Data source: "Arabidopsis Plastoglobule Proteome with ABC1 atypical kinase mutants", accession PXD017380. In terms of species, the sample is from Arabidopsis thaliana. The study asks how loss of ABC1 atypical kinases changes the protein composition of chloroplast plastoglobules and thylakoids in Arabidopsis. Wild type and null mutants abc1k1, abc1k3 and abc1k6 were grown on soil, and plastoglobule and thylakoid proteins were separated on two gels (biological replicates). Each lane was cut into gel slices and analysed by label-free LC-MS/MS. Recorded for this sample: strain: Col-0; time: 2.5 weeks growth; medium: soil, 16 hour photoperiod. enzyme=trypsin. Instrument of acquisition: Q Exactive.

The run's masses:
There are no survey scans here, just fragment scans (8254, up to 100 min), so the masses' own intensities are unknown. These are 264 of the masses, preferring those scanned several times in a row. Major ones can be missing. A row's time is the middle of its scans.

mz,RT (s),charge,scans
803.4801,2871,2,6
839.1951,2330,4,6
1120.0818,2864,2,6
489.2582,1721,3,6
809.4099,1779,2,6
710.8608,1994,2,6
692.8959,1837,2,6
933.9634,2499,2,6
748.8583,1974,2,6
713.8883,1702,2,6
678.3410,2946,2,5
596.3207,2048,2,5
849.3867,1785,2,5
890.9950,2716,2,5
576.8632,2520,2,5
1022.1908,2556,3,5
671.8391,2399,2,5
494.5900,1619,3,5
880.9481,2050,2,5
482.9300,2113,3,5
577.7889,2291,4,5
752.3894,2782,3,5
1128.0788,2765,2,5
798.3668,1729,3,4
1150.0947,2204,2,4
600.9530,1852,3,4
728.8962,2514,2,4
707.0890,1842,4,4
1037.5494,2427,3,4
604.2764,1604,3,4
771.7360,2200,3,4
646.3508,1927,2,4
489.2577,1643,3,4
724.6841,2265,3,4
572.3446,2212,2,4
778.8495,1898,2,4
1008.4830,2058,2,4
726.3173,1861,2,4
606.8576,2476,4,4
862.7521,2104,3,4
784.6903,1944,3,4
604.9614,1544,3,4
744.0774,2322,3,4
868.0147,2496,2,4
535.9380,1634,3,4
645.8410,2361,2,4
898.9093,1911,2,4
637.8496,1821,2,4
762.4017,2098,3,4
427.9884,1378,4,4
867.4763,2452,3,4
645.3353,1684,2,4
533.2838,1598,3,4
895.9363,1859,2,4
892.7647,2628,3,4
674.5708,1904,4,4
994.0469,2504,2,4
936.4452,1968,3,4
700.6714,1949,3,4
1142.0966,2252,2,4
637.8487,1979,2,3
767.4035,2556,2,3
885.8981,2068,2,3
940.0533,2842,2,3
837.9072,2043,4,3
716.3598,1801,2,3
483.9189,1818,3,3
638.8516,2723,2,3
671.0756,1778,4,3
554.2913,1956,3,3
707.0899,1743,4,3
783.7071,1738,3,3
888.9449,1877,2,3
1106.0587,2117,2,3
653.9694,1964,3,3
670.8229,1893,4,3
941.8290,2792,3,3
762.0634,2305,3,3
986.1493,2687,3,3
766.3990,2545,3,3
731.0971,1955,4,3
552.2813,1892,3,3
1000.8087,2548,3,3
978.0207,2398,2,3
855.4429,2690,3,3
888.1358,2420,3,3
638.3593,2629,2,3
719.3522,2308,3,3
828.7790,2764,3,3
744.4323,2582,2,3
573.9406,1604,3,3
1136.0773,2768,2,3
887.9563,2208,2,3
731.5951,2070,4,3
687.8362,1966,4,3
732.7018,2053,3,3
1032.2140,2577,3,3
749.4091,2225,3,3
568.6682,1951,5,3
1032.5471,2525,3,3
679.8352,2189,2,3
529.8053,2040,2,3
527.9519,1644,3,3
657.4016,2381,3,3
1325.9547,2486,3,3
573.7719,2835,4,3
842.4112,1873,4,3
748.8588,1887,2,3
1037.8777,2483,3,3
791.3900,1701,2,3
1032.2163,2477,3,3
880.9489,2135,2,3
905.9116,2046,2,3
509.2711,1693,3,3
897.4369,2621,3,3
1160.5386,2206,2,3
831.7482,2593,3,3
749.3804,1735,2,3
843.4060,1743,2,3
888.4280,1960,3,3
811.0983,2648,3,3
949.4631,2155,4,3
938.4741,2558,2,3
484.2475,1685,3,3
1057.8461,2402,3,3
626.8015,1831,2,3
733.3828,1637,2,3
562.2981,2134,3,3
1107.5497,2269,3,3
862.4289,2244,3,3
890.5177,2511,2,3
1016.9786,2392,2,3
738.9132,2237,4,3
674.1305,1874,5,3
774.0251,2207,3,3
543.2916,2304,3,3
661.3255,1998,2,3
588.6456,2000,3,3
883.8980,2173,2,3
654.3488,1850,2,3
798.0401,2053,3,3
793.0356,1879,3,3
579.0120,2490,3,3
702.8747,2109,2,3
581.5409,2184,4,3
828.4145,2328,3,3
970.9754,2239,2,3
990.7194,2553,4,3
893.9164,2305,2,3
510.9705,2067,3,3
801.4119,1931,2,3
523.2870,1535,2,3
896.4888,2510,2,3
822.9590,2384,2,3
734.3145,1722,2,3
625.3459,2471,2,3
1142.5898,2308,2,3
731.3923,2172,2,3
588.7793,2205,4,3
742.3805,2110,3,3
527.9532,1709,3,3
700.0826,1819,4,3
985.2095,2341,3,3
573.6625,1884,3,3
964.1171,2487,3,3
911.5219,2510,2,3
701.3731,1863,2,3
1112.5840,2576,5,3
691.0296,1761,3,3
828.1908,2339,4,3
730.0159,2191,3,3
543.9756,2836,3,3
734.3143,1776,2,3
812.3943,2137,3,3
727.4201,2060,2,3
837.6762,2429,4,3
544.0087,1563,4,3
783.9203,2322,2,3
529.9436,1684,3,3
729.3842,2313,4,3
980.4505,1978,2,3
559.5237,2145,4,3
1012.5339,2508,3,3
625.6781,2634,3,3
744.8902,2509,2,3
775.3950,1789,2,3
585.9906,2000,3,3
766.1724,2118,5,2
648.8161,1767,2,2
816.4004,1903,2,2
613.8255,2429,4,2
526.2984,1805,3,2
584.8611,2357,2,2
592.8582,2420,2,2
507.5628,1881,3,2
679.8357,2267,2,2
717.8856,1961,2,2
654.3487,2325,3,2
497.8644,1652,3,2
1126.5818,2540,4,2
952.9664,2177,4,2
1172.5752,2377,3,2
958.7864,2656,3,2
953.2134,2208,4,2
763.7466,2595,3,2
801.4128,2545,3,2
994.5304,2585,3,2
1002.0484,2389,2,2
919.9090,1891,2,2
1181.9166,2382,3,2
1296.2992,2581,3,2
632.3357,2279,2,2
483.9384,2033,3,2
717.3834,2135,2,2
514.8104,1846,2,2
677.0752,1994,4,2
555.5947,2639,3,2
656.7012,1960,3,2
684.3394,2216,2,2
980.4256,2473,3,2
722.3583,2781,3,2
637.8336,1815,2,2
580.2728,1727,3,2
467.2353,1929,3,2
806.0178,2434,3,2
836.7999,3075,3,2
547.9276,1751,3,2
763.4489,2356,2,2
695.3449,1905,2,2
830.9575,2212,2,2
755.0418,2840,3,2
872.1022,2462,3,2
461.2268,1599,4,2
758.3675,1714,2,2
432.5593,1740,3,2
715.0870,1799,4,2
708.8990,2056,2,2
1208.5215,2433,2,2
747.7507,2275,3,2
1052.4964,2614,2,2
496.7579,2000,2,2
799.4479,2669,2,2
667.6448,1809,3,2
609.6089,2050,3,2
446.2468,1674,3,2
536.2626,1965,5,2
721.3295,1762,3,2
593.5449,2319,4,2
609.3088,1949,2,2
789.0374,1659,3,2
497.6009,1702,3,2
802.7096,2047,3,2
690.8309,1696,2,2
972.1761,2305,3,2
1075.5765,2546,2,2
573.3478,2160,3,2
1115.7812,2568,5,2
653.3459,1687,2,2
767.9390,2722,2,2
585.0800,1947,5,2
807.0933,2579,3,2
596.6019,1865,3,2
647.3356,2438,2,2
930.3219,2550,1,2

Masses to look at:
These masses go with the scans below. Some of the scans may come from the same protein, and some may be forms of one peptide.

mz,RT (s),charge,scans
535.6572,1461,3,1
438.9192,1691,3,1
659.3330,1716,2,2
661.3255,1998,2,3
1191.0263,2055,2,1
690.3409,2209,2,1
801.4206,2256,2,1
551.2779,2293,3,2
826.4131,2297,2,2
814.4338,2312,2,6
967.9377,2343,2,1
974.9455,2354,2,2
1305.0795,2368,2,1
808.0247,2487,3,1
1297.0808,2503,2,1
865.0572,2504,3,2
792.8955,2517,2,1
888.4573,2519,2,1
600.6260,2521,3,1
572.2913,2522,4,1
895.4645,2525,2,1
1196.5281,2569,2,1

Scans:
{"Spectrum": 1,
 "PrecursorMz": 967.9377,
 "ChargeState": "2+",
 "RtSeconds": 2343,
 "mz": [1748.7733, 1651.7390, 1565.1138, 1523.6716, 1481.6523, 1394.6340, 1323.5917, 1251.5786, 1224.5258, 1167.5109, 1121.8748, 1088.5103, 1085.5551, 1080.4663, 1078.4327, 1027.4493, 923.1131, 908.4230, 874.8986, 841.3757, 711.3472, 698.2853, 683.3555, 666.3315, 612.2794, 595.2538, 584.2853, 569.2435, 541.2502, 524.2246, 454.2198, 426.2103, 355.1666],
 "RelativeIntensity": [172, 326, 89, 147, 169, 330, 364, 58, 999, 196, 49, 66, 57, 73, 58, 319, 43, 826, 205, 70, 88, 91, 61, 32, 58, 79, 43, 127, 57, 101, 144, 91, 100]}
Likeliest peptide: WPGAEAVGSGDPLEDFC[Carbamidomethyl]K
Estimated confidence: 0.99
Source protein: Glyceraldehyde-3-phosphate dehydrogenase GAPB, chloroplastic (GAPB, P25857)
Peak annotations:
1224.53 y11
908.42 y7
1323.59 y12
1394.63 y13
1651.74 y16
1027.45 b11
874.90 y17^2+
1167.51 y10
1748.77 y17
1481.65 b15
1523.67 y14
454.22 y3
569.24 y4
698.29 y5
711.35 b7
1080.47 y9
683.36 a7
612.28 b6
541.25 b5
584.29 a6

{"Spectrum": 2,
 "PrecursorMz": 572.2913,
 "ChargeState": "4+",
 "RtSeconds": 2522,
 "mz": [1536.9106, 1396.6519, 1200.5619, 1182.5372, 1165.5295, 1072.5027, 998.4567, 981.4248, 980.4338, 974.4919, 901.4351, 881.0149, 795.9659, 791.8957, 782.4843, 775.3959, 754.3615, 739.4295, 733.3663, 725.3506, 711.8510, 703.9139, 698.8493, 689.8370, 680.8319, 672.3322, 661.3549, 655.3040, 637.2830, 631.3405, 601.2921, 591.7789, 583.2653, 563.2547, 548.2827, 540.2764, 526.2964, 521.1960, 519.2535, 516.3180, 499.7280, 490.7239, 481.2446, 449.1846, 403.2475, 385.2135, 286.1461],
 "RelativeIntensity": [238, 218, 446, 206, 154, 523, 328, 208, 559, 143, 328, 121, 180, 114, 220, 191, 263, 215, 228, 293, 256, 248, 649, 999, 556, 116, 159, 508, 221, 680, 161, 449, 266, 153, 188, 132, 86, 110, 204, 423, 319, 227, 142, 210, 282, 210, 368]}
Likeliest peptide: IVLDGYNAPVTAGNFVDLVER + an aluminium ion in place of three protons (+23.958 Da) (site open)
Estimated confidence: 0.40
Close rivals: anything else, 0.60
Source protein: Peptidyl-prolyl cis-trans isomerase CYP38, chloroplastic (CYP38, Q9SSA5), if the peptide is right
Peak annotations:
1072.50 y9
655.30 y5
516.32 y4
286.15 y2-H2O
901.44 y7
998.46 y8-NH3
499.73 y8-NH3^2+
754.36 y6
711.85 y13-H2O^2+
637.28 y5-H2O
385.21 y3-H2O
519.25 y19^4+
775.40 b7
661.35 b6
540.28 int. PVTAGN
672.33 y12^2+

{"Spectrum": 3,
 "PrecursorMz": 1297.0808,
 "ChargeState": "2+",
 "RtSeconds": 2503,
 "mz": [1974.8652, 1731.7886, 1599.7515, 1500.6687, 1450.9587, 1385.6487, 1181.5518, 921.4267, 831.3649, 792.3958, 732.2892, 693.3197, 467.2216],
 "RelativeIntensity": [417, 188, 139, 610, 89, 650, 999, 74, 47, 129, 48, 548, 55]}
Likeliest peptide: YVGGIEEDMVDGFPYEVPEEYR
Estimated confidence: 0.90
Source protein: Peptidyl-prolyl cis-trans isomerase CYP38, chloroplastic (CYP38, Q9SSA5)
Peak annotations:
1181.55 y9
1385.65 y11
1500.67 y12
693.32 y5
1974.87 y16
1599.75 y13
792.40 y6
921.43 y7
467.22 y3

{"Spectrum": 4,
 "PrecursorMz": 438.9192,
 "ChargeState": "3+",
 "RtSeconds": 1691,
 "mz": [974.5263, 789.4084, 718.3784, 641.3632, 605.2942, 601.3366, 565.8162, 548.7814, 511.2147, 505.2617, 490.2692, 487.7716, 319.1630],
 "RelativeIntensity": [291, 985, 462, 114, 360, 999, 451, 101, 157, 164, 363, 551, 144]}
Likeliest peptide: IAGVK[Carbamidomethyl]ALDSVER
Estimated confidence: 0.90
Source protein: Peptidyl-prolyl cis-trans isomerase CYP38, chloroplastic (CYP38, Q9SSA5)
Peak annotations:
601.34 y11^2+
789.41 y7
487.77 y8^2+
718.38 y6
565.82 y10^2+
490.27 y4
605.29 y5
974.53 y8

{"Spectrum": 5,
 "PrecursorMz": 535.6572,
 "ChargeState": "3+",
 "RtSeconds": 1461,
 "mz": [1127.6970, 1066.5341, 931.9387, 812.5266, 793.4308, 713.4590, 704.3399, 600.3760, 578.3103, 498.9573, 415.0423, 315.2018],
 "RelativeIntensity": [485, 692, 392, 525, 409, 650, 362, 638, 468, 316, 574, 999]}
Likeliest peptide: HIQAGASKVIITAPAK
Estimated confidence: 0.90
Source protein: Glyceraldehyde-3-phosphate dehydrogenase GAPB, chloroplastic (GAPB, P25857)
Peak annotations:
315.20 y3
713.46 y7
600.38 y6
812.53 y8
578.31 b6
793.43 b8

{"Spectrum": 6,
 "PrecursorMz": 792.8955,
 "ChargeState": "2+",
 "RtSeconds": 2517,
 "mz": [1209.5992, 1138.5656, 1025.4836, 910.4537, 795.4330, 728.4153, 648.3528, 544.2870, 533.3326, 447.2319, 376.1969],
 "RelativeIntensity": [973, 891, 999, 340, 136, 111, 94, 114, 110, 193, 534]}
Likeliest peptide: DFLAIDDFDTATIK
Estimated confidence: 0.99
Source protein: Ornithine transcarbamylase, chloroplastic (OTC, O50039)
Peak annotations:
1025.48 y9
1209.60 y11
1138.57 y10
910.45 y8
447.23 b4
795.43 y7
533.33 y5
648.35 y6

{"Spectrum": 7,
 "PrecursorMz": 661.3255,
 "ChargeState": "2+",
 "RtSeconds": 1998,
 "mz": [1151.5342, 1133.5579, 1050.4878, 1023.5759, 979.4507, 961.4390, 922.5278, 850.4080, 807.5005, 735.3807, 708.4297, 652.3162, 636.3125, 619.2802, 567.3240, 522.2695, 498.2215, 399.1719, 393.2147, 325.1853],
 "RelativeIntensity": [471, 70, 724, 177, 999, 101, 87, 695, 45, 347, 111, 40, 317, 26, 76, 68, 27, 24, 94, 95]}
Likeliest peptide: GLTAEDVNEAFR
Estimated confidence: 0.99
Source protein: Glyceraldehyde-3-phosphate dehydrogenase GAPB, chloroplastic (GAPB, P25857)
Peak annotations:
979.45 y8
1050.49 y9
850.41 y7
1151.53 y10
735.38 y6
636.31 y5
961.44 y8-H2O
325.19 b4-H2O
522.27 y4
652.32 precursor-H2O^2+
619.28 y5-NH3

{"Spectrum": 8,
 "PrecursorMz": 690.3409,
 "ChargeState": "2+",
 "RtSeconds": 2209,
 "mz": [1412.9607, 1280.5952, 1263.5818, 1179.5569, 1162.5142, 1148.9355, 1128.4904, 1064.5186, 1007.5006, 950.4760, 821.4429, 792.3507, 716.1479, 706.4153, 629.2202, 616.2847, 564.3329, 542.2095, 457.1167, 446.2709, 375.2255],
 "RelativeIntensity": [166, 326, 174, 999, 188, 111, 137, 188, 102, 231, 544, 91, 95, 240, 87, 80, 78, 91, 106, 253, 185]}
Likeliest peptide: VTDNEDFLADLK
Estimated confidence: 0.99
Source protein: Peptidyl-prolyl cis-trans isomerase CYP38, chloroplastic (CYP38, Q9SSA5)
Peak annotations:
1179.56 y10
821.44 y7
1280.60 y11
706.42 y6
950.48 y8
1064.52 y9
375.23 y3
1263.58 y11-NH3
542.21 b5-NH3

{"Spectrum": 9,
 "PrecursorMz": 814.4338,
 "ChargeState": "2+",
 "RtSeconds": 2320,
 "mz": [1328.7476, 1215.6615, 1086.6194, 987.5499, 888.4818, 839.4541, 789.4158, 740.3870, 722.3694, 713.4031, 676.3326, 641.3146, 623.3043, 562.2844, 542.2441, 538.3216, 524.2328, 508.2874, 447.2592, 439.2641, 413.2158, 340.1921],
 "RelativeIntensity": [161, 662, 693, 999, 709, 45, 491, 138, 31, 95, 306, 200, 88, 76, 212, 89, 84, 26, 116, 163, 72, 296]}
Likeliest peptide: DSPLEVVVLNDSGGVK
Estimated confidence: 0.99
Source protein: Glyceraldehyde-3-phosphate dehydrogenase GAPB, chloroplastic (GAPB, P25857)
Peak annotations:
987.55 y10
888.48 y9
1086.62 y11
1215.66 y12
789.42 y8
676.33 y7
542.24 b5
641.31 b6
1328.75 y13
740.39 b7
447.26 y5
713.40 y14^2+
538.32 int. PLEVV
623.30 b6-H2O
524.23 b5-H2O
562.28 y6
839.45 b8
722.37 b7-H2O

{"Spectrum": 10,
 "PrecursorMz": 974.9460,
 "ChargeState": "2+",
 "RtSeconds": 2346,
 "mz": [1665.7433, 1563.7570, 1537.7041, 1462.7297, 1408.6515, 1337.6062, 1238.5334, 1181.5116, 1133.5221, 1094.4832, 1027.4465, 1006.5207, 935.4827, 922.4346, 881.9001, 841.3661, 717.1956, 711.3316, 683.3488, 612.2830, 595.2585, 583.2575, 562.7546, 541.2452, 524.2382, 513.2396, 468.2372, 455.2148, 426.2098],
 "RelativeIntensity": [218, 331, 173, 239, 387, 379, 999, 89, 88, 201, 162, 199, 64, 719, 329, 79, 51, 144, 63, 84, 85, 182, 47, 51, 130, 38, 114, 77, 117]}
Likeliest peptide: none found

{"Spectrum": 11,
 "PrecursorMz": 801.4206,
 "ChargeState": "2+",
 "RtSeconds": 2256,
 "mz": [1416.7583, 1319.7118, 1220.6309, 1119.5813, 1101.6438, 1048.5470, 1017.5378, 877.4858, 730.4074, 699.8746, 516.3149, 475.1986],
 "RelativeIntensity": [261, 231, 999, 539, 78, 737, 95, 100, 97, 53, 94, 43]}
Likeliest peptide: NAPVTAGNFVDLVER
Estimated confidence: 0.99
Source protein: Peptidyl-prolyl cis-trans isomerase CYP38, chloroplastic (CYP38, Q9SSA5)
Peak annotations:
1220.63 y11
1048.55 y9
1119.58 y10
1416.76 y13
1319.71 y12
877.49 y7
730.41 y6
516.31 y4
699.87 y13-H2O^2+

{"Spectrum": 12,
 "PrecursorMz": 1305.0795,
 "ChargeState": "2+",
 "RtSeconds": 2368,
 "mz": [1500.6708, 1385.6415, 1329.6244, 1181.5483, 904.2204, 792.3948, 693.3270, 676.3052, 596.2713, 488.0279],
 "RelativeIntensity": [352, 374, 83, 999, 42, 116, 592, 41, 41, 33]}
Compared with scan 3, the neutral mass is about 16.00 Da heavier. The peaks in common include that scan's y5, y6, y9, y11 and y12.
Likeliest peptide: YVGGIEEDM[Oxidation]VDGFPYEVPEEYR
Estimated confidence: 0.90
Source protein: Peptidyl-prolyl cis-trans isomerase CYP38, chloroplastic (CYP38, Q9SSA5)
Peak annotations:
1181.55 y9
693.33 y5
1385.64 y11
1500.67 y12
792.39 y6
676.31 y5-NH3
596.27 y4

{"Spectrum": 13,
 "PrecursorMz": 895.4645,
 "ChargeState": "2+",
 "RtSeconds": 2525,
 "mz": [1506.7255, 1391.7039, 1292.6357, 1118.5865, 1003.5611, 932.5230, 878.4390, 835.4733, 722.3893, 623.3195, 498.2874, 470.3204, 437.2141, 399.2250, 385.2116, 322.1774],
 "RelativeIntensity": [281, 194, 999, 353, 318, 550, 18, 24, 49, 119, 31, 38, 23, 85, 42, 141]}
Likeliest peptide: GILDVC[Propionamide]DAPLVSVDFR
Estimated confidence: 0.90
Source protein: Glyceraldehyde-3-phosphate dehydrogenase GAPB, chloroplastic (GAPB, P25857)
Peak annotations:
1292.64 y11
932.52 y8
1118.59 y10
1003.56 y9
1506.73 y13
1391.70 y12
623.32 y5
399.23 b4
722.39 y6
498.29 b5
835.47 y7
437.21 y3

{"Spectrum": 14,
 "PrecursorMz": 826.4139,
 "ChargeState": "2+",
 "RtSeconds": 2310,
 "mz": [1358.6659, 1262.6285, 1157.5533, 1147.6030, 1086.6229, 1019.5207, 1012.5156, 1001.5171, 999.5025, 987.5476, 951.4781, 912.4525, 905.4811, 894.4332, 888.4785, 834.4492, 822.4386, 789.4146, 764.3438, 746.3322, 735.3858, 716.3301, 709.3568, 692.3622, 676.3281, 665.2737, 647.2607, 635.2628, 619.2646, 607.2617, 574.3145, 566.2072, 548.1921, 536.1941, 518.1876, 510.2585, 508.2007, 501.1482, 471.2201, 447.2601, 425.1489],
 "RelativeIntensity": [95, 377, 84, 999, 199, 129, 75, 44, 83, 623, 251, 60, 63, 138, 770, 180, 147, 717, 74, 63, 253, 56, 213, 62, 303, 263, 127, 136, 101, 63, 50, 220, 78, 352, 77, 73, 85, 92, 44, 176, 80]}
Likeliest peptide: DSPLEVVVLNDSGGVK with an aluminium ion in place of three protons (+23.958 Da) (unlocalised)
Estimated confidence: 0.40
Close rivals: anything else, 0.60
Source protein: Glyceraldehyde-3-phosphate dehydrogenase GAPB, chloroplastic (GAPB, P25857), if the peptide is right
Peak annotations:
888.48 y9
789.41 y8
987.55 y10
676.33 y7
665.27 b6
566.21 b5
1086.62 y11
447.26 y5
647.26 b6-H2O
548.19 b5-H2O
764.34 b7
746.33 b7-H2O

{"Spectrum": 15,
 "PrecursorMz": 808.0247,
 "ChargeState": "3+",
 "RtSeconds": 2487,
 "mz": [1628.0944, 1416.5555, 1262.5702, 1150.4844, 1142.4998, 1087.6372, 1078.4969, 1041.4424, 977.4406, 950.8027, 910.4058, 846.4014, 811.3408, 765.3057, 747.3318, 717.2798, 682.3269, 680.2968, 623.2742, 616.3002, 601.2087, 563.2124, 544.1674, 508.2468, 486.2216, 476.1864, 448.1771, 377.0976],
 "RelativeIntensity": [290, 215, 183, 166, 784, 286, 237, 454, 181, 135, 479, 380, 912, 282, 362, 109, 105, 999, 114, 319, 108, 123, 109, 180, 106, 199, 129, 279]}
Likeliest peptide: no confident match

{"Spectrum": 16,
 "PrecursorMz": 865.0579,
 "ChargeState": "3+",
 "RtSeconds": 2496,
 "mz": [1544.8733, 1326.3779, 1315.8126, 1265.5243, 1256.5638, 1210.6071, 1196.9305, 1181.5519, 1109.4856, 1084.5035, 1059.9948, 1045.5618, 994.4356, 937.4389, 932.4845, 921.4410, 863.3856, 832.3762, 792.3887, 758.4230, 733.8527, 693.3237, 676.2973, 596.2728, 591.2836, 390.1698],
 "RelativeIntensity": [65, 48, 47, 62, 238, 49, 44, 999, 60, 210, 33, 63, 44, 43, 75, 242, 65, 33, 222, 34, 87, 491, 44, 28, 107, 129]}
The same neutral mass as scan 3, in a different charge state and at about the same time. Recurring here: that scan's y5, y6, y7 and y9.
Likeliest peptide: YVGGIEEDMVDGFPYEVPEEYR
Estimated confidence: 0.90
Source protein: Peptidyl-prolyl cis-trans isomerase CYP38, chloroplastic (CYP38, Q9SSA5)
Peak annotations:
1181.55 y9
693.32 y5
921.44 y7
792.39 y6
1084.50 y8
390.17 int. PYE
591.28 y9^2+
863.39 b8
1265.52 b12
994.44 b9
676.30 y5-NH3
596.27 y4

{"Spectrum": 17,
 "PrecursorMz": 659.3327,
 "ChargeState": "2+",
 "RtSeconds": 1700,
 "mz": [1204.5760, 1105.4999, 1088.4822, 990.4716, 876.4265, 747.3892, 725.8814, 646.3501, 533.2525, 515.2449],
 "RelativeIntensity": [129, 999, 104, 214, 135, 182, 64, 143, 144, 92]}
Likeliest peptide: IVDNETIS[Formyl]VDGK
Estimated confidence: 0.85
Close rivals: anything else, 0.15
Source protein: Glyceraldehyde-3-phosphate dehydrogenase GAPB, chloroplastic (GAPB, P25857)
Peak annotations:
1105.50 y10
990.47 y9
747.39 y7
533.25 y5
646.35 y6
876.43 y8
1204.58 y11
1088.48 y10-NH3
515.24 y5-H2O

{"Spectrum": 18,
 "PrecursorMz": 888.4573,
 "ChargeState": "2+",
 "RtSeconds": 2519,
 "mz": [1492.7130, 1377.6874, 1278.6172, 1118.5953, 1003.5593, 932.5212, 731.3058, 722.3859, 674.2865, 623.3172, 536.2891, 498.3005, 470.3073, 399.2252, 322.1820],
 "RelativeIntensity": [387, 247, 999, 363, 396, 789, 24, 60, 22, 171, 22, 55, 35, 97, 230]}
Compared with scan 13, the neutral mass is about 14.01 Da lighter. Shared peaks include scan 13's b4, y5, y6, y8, y9 and y10. Moved by the same mass: that scan's y11 to 1278.62, y12 to 1377.69, y13 to 1492.71.
Likeliest peptide: GILDVC[Carbamidomethyl]DAPLVSVDFR
Estimated confidence: 0.99
Source protein: Glyceraldehyde-3-phosphate dehydrogenase GAPB, chloroplastic (GAPB, P25857)
Peak annotations:
1278.62 y11
932.52 y8
1003.56 y9
1492.71 y13
1118.60 y10
1377.69 y12
623.32 y5
399.23 b4
722.39 y6
536.29 y4

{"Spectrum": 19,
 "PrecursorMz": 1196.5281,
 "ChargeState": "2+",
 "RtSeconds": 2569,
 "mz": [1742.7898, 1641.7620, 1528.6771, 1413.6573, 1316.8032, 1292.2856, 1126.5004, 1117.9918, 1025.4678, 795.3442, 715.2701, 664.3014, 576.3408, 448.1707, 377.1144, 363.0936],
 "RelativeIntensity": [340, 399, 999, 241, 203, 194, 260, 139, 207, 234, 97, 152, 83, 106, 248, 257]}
Likeliest peptide: C[Carbamidomethyl]SDVSTTIDSSLTMVMGDDMVK
Estimated confidence: 0.90
Source protein: Glyceraldehyde-3-phosphate dehydrogenase GAPB, chloroplastic (GAPB, P25857)
Peak annotations:
1528.68 y14
1641.76 y15
1742.79 y16
1126.50 y10
363.09 b3
1413.66 y13
795.34 y7
664.30 y6

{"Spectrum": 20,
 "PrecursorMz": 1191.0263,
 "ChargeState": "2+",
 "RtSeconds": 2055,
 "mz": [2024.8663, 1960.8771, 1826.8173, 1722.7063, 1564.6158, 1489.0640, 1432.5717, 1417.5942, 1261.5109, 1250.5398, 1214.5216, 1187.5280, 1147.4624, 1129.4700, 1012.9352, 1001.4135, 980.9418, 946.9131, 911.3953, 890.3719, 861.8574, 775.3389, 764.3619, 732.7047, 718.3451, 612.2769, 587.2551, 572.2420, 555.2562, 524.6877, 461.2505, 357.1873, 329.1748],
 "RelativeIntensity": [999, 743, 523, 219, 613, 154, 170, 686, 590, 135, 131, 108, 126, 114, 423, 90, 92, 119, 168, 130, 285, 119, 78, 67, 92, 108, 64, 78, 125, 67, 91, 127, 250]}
Likeliest peptide: GADIPTYVM[Oxidation]GVNEQDYGHDVAN
Estimated confidence: 0.90
Source protein: Glyceraldehyde-3-phosphate dehydrogenase GAPB, chloroplastic (GAPB, P25857)
Peak annotations:
2024.87 y18
1960.88 y18-CH4SO
1417.59 y13
1564.62 y14
1261.51 y11
1826.82 b17
1012.94 y18^2+
890.37 y8
1147.46 y10
555.26 y5
775.34 y7
1129.47 y10-H2O
612.28 y6
980.94 y18-CH4SO^2+
718.35 b7
1001.41 y9-NH3

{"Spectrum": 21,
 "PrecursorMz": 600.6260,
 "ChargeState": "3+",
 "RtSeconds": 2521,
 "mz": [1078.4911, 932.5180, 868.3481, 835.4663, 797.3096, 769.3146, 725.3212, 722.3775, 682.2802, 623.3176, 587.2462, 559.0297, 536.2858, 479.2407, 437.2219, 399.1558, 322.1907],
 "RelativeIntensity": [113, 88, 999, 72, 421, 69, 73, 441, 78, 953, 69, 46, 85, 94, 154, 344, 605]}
Compared with scan 18, the neutral mass is about 23.96 Da heavier. Recurring here: scan 18's y4, y5, y6 and y8.
Likeliest peptide: GILDVC[Carbamidomethyl]DAPLVSVDFR and an aluminium ion in place of three protons (+23.958 Da), position not fixed by the fragments
Estimated confidence: 0.90
Source protein: Glyceraldehyde-3-phosphate dehydrogenase GAPB, chloroplastic (GAPB, P25857)
Peak annotations:
868.35 b8
623.32 y5
322.19 y2
722.38 y6
797.31 b7
437.22 y3
1078.49 b10
932.52 y8
536.29 y4
682.28 b6
835.47 y7
769.31 a7

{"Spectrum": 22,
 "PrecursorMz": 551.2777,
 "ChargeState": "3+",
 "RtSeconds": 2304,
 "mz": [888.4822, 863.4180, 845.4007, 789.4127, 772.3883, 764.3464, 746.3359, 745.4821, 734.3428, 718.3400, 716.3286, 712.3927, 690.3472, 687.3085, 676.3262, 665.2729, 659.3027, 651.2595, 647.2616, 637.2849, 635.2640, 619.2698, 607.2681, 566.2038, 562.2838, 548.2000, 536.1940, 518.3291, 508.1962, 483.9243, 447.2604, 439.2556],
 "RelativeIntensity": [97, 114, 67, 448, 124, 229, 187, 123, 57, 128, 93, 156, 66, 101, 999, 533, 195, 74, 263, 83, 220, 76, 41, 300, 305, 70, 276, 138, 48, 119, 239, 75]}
Likeliest peptide: DSPLEVVVLNDSGGVK with an aluminium ion in place of three protons (+23.958 Da) (unlocalised)
Estimated confidence: 0.40
Close rivals: anything else, 0.60
Source protein: Glyceraldehyde-3-phosphate dehydrogenase GAPB, chloroplastic (GAPB, P25857), if the peptide is right
Peak annotations:
676.33 y7
665.27 b6
789.41 y8
562.28 y6
566.20 b5
647.26 b6-H2O
447.26 y5
764.35 b7
659.30 y7-NH3
746.34 b7-H2O
772.39 y8-NH3
863.42 b8
888.48 y9
439.26 int. PLEV
548.20 b5-H2O
845.40 b8-H2O

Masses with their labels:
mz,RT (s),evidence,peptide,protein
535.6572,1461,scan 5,HIQAGASKVIITAPAK,GAPB
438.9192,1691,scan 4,IAGVK[Carbamidomethyl]ALDSVER,CYP38
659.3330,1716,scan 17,IVDNETIS[Formyl]VDGK,GAPB
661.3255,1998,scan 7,GLTAEDVNEAFR,GAPB
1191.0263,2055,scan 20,GADIPTYVM[Oxidation]GVNEQDYGHDVAN,GAPB
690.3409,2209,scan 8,VTDNEDFLADLK,CYP38
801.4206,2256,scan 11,NAPVTAGNFVDLVER,CYP38
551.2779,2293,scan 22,"DSPLEVVVLNDSGGVK plus an aluminium ion in place of three protons (+23.958 Da), site not determined (only a guess)","GAPB, if the peptide is right"
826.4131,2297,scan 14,"DSPLEVVVLNDSGGVK, carrying an aluminium ion in place of three protons (+23.958 Da) at an undetermined site (only a guess)","GAPB, if the peptide is right"
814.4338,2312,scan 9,DSPLEVVVLNDSGGVK,GAPB
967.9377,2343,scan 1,WPGAEAVGSGDPLEDFC[Carbamidomethyl]K,GAPB
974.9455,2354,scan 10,unassigned,-
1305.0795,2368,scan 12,YVGGIEEDM[Oxidation]VDGFPYEVPEEYR,CYP38
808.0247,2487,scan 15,unassigned,-
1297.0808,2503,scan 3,YVGGIEEDMVDGFPYEVPEEYR,CYP38
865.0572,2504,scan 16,YVGGIEEDMVDGFPYEVPEEYR,CYP38
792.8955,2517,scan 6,DFLAIDDFDTATIK,OTC
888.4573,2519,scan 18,GILDVC[Carbamidomethyl]DAPLVSVDFR,GAPB
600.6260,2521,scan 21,"GILDVC[Carbamidomethyl]DAPLVSVDFR plus an aluminium ion in place of three protons (+23.958 Da), site not determined",GAPB
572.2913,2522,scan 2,"IVLDGYNAPVTAGNFVDLVER, carrying an aluminium ion in place of three protons (+23.958 Da) at an undetermined site (only a guess)","CYP38, if the peptide is right"
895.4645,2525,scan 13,GILDVC[Propionamide]DAPLVSVDFR,GAPB
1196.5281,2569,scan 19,C[Carbamidomethyl]SDVSTTIDSSLTMVMGDDMVK,GAPB

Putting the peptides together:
- Scans 1, 5, 7, 9, 13, 17, 18, 19, 20 and 21: 8 peptides of Glyceraldehyde-3-phosphate dehydrogenase GAPB, chloroplastic (GAPB, P25857). These scans cover residues 105-120, 141-152, 191-228, 335-346, 355-392 and 418-435 of its 447 residues. Scans 14 and 22 may belong here too.
- Scans 3, 4, 8, 11, 12 and 16: 4 peptides of Peptidyl-prolyl cis-trans isomerase CYP38, chloroplastic (CYP38, Q9SSA5). These scans cover residues 134-145, 209-230, 266-280 and 400-411 of its 437 residues. Scan 2 may belong here too.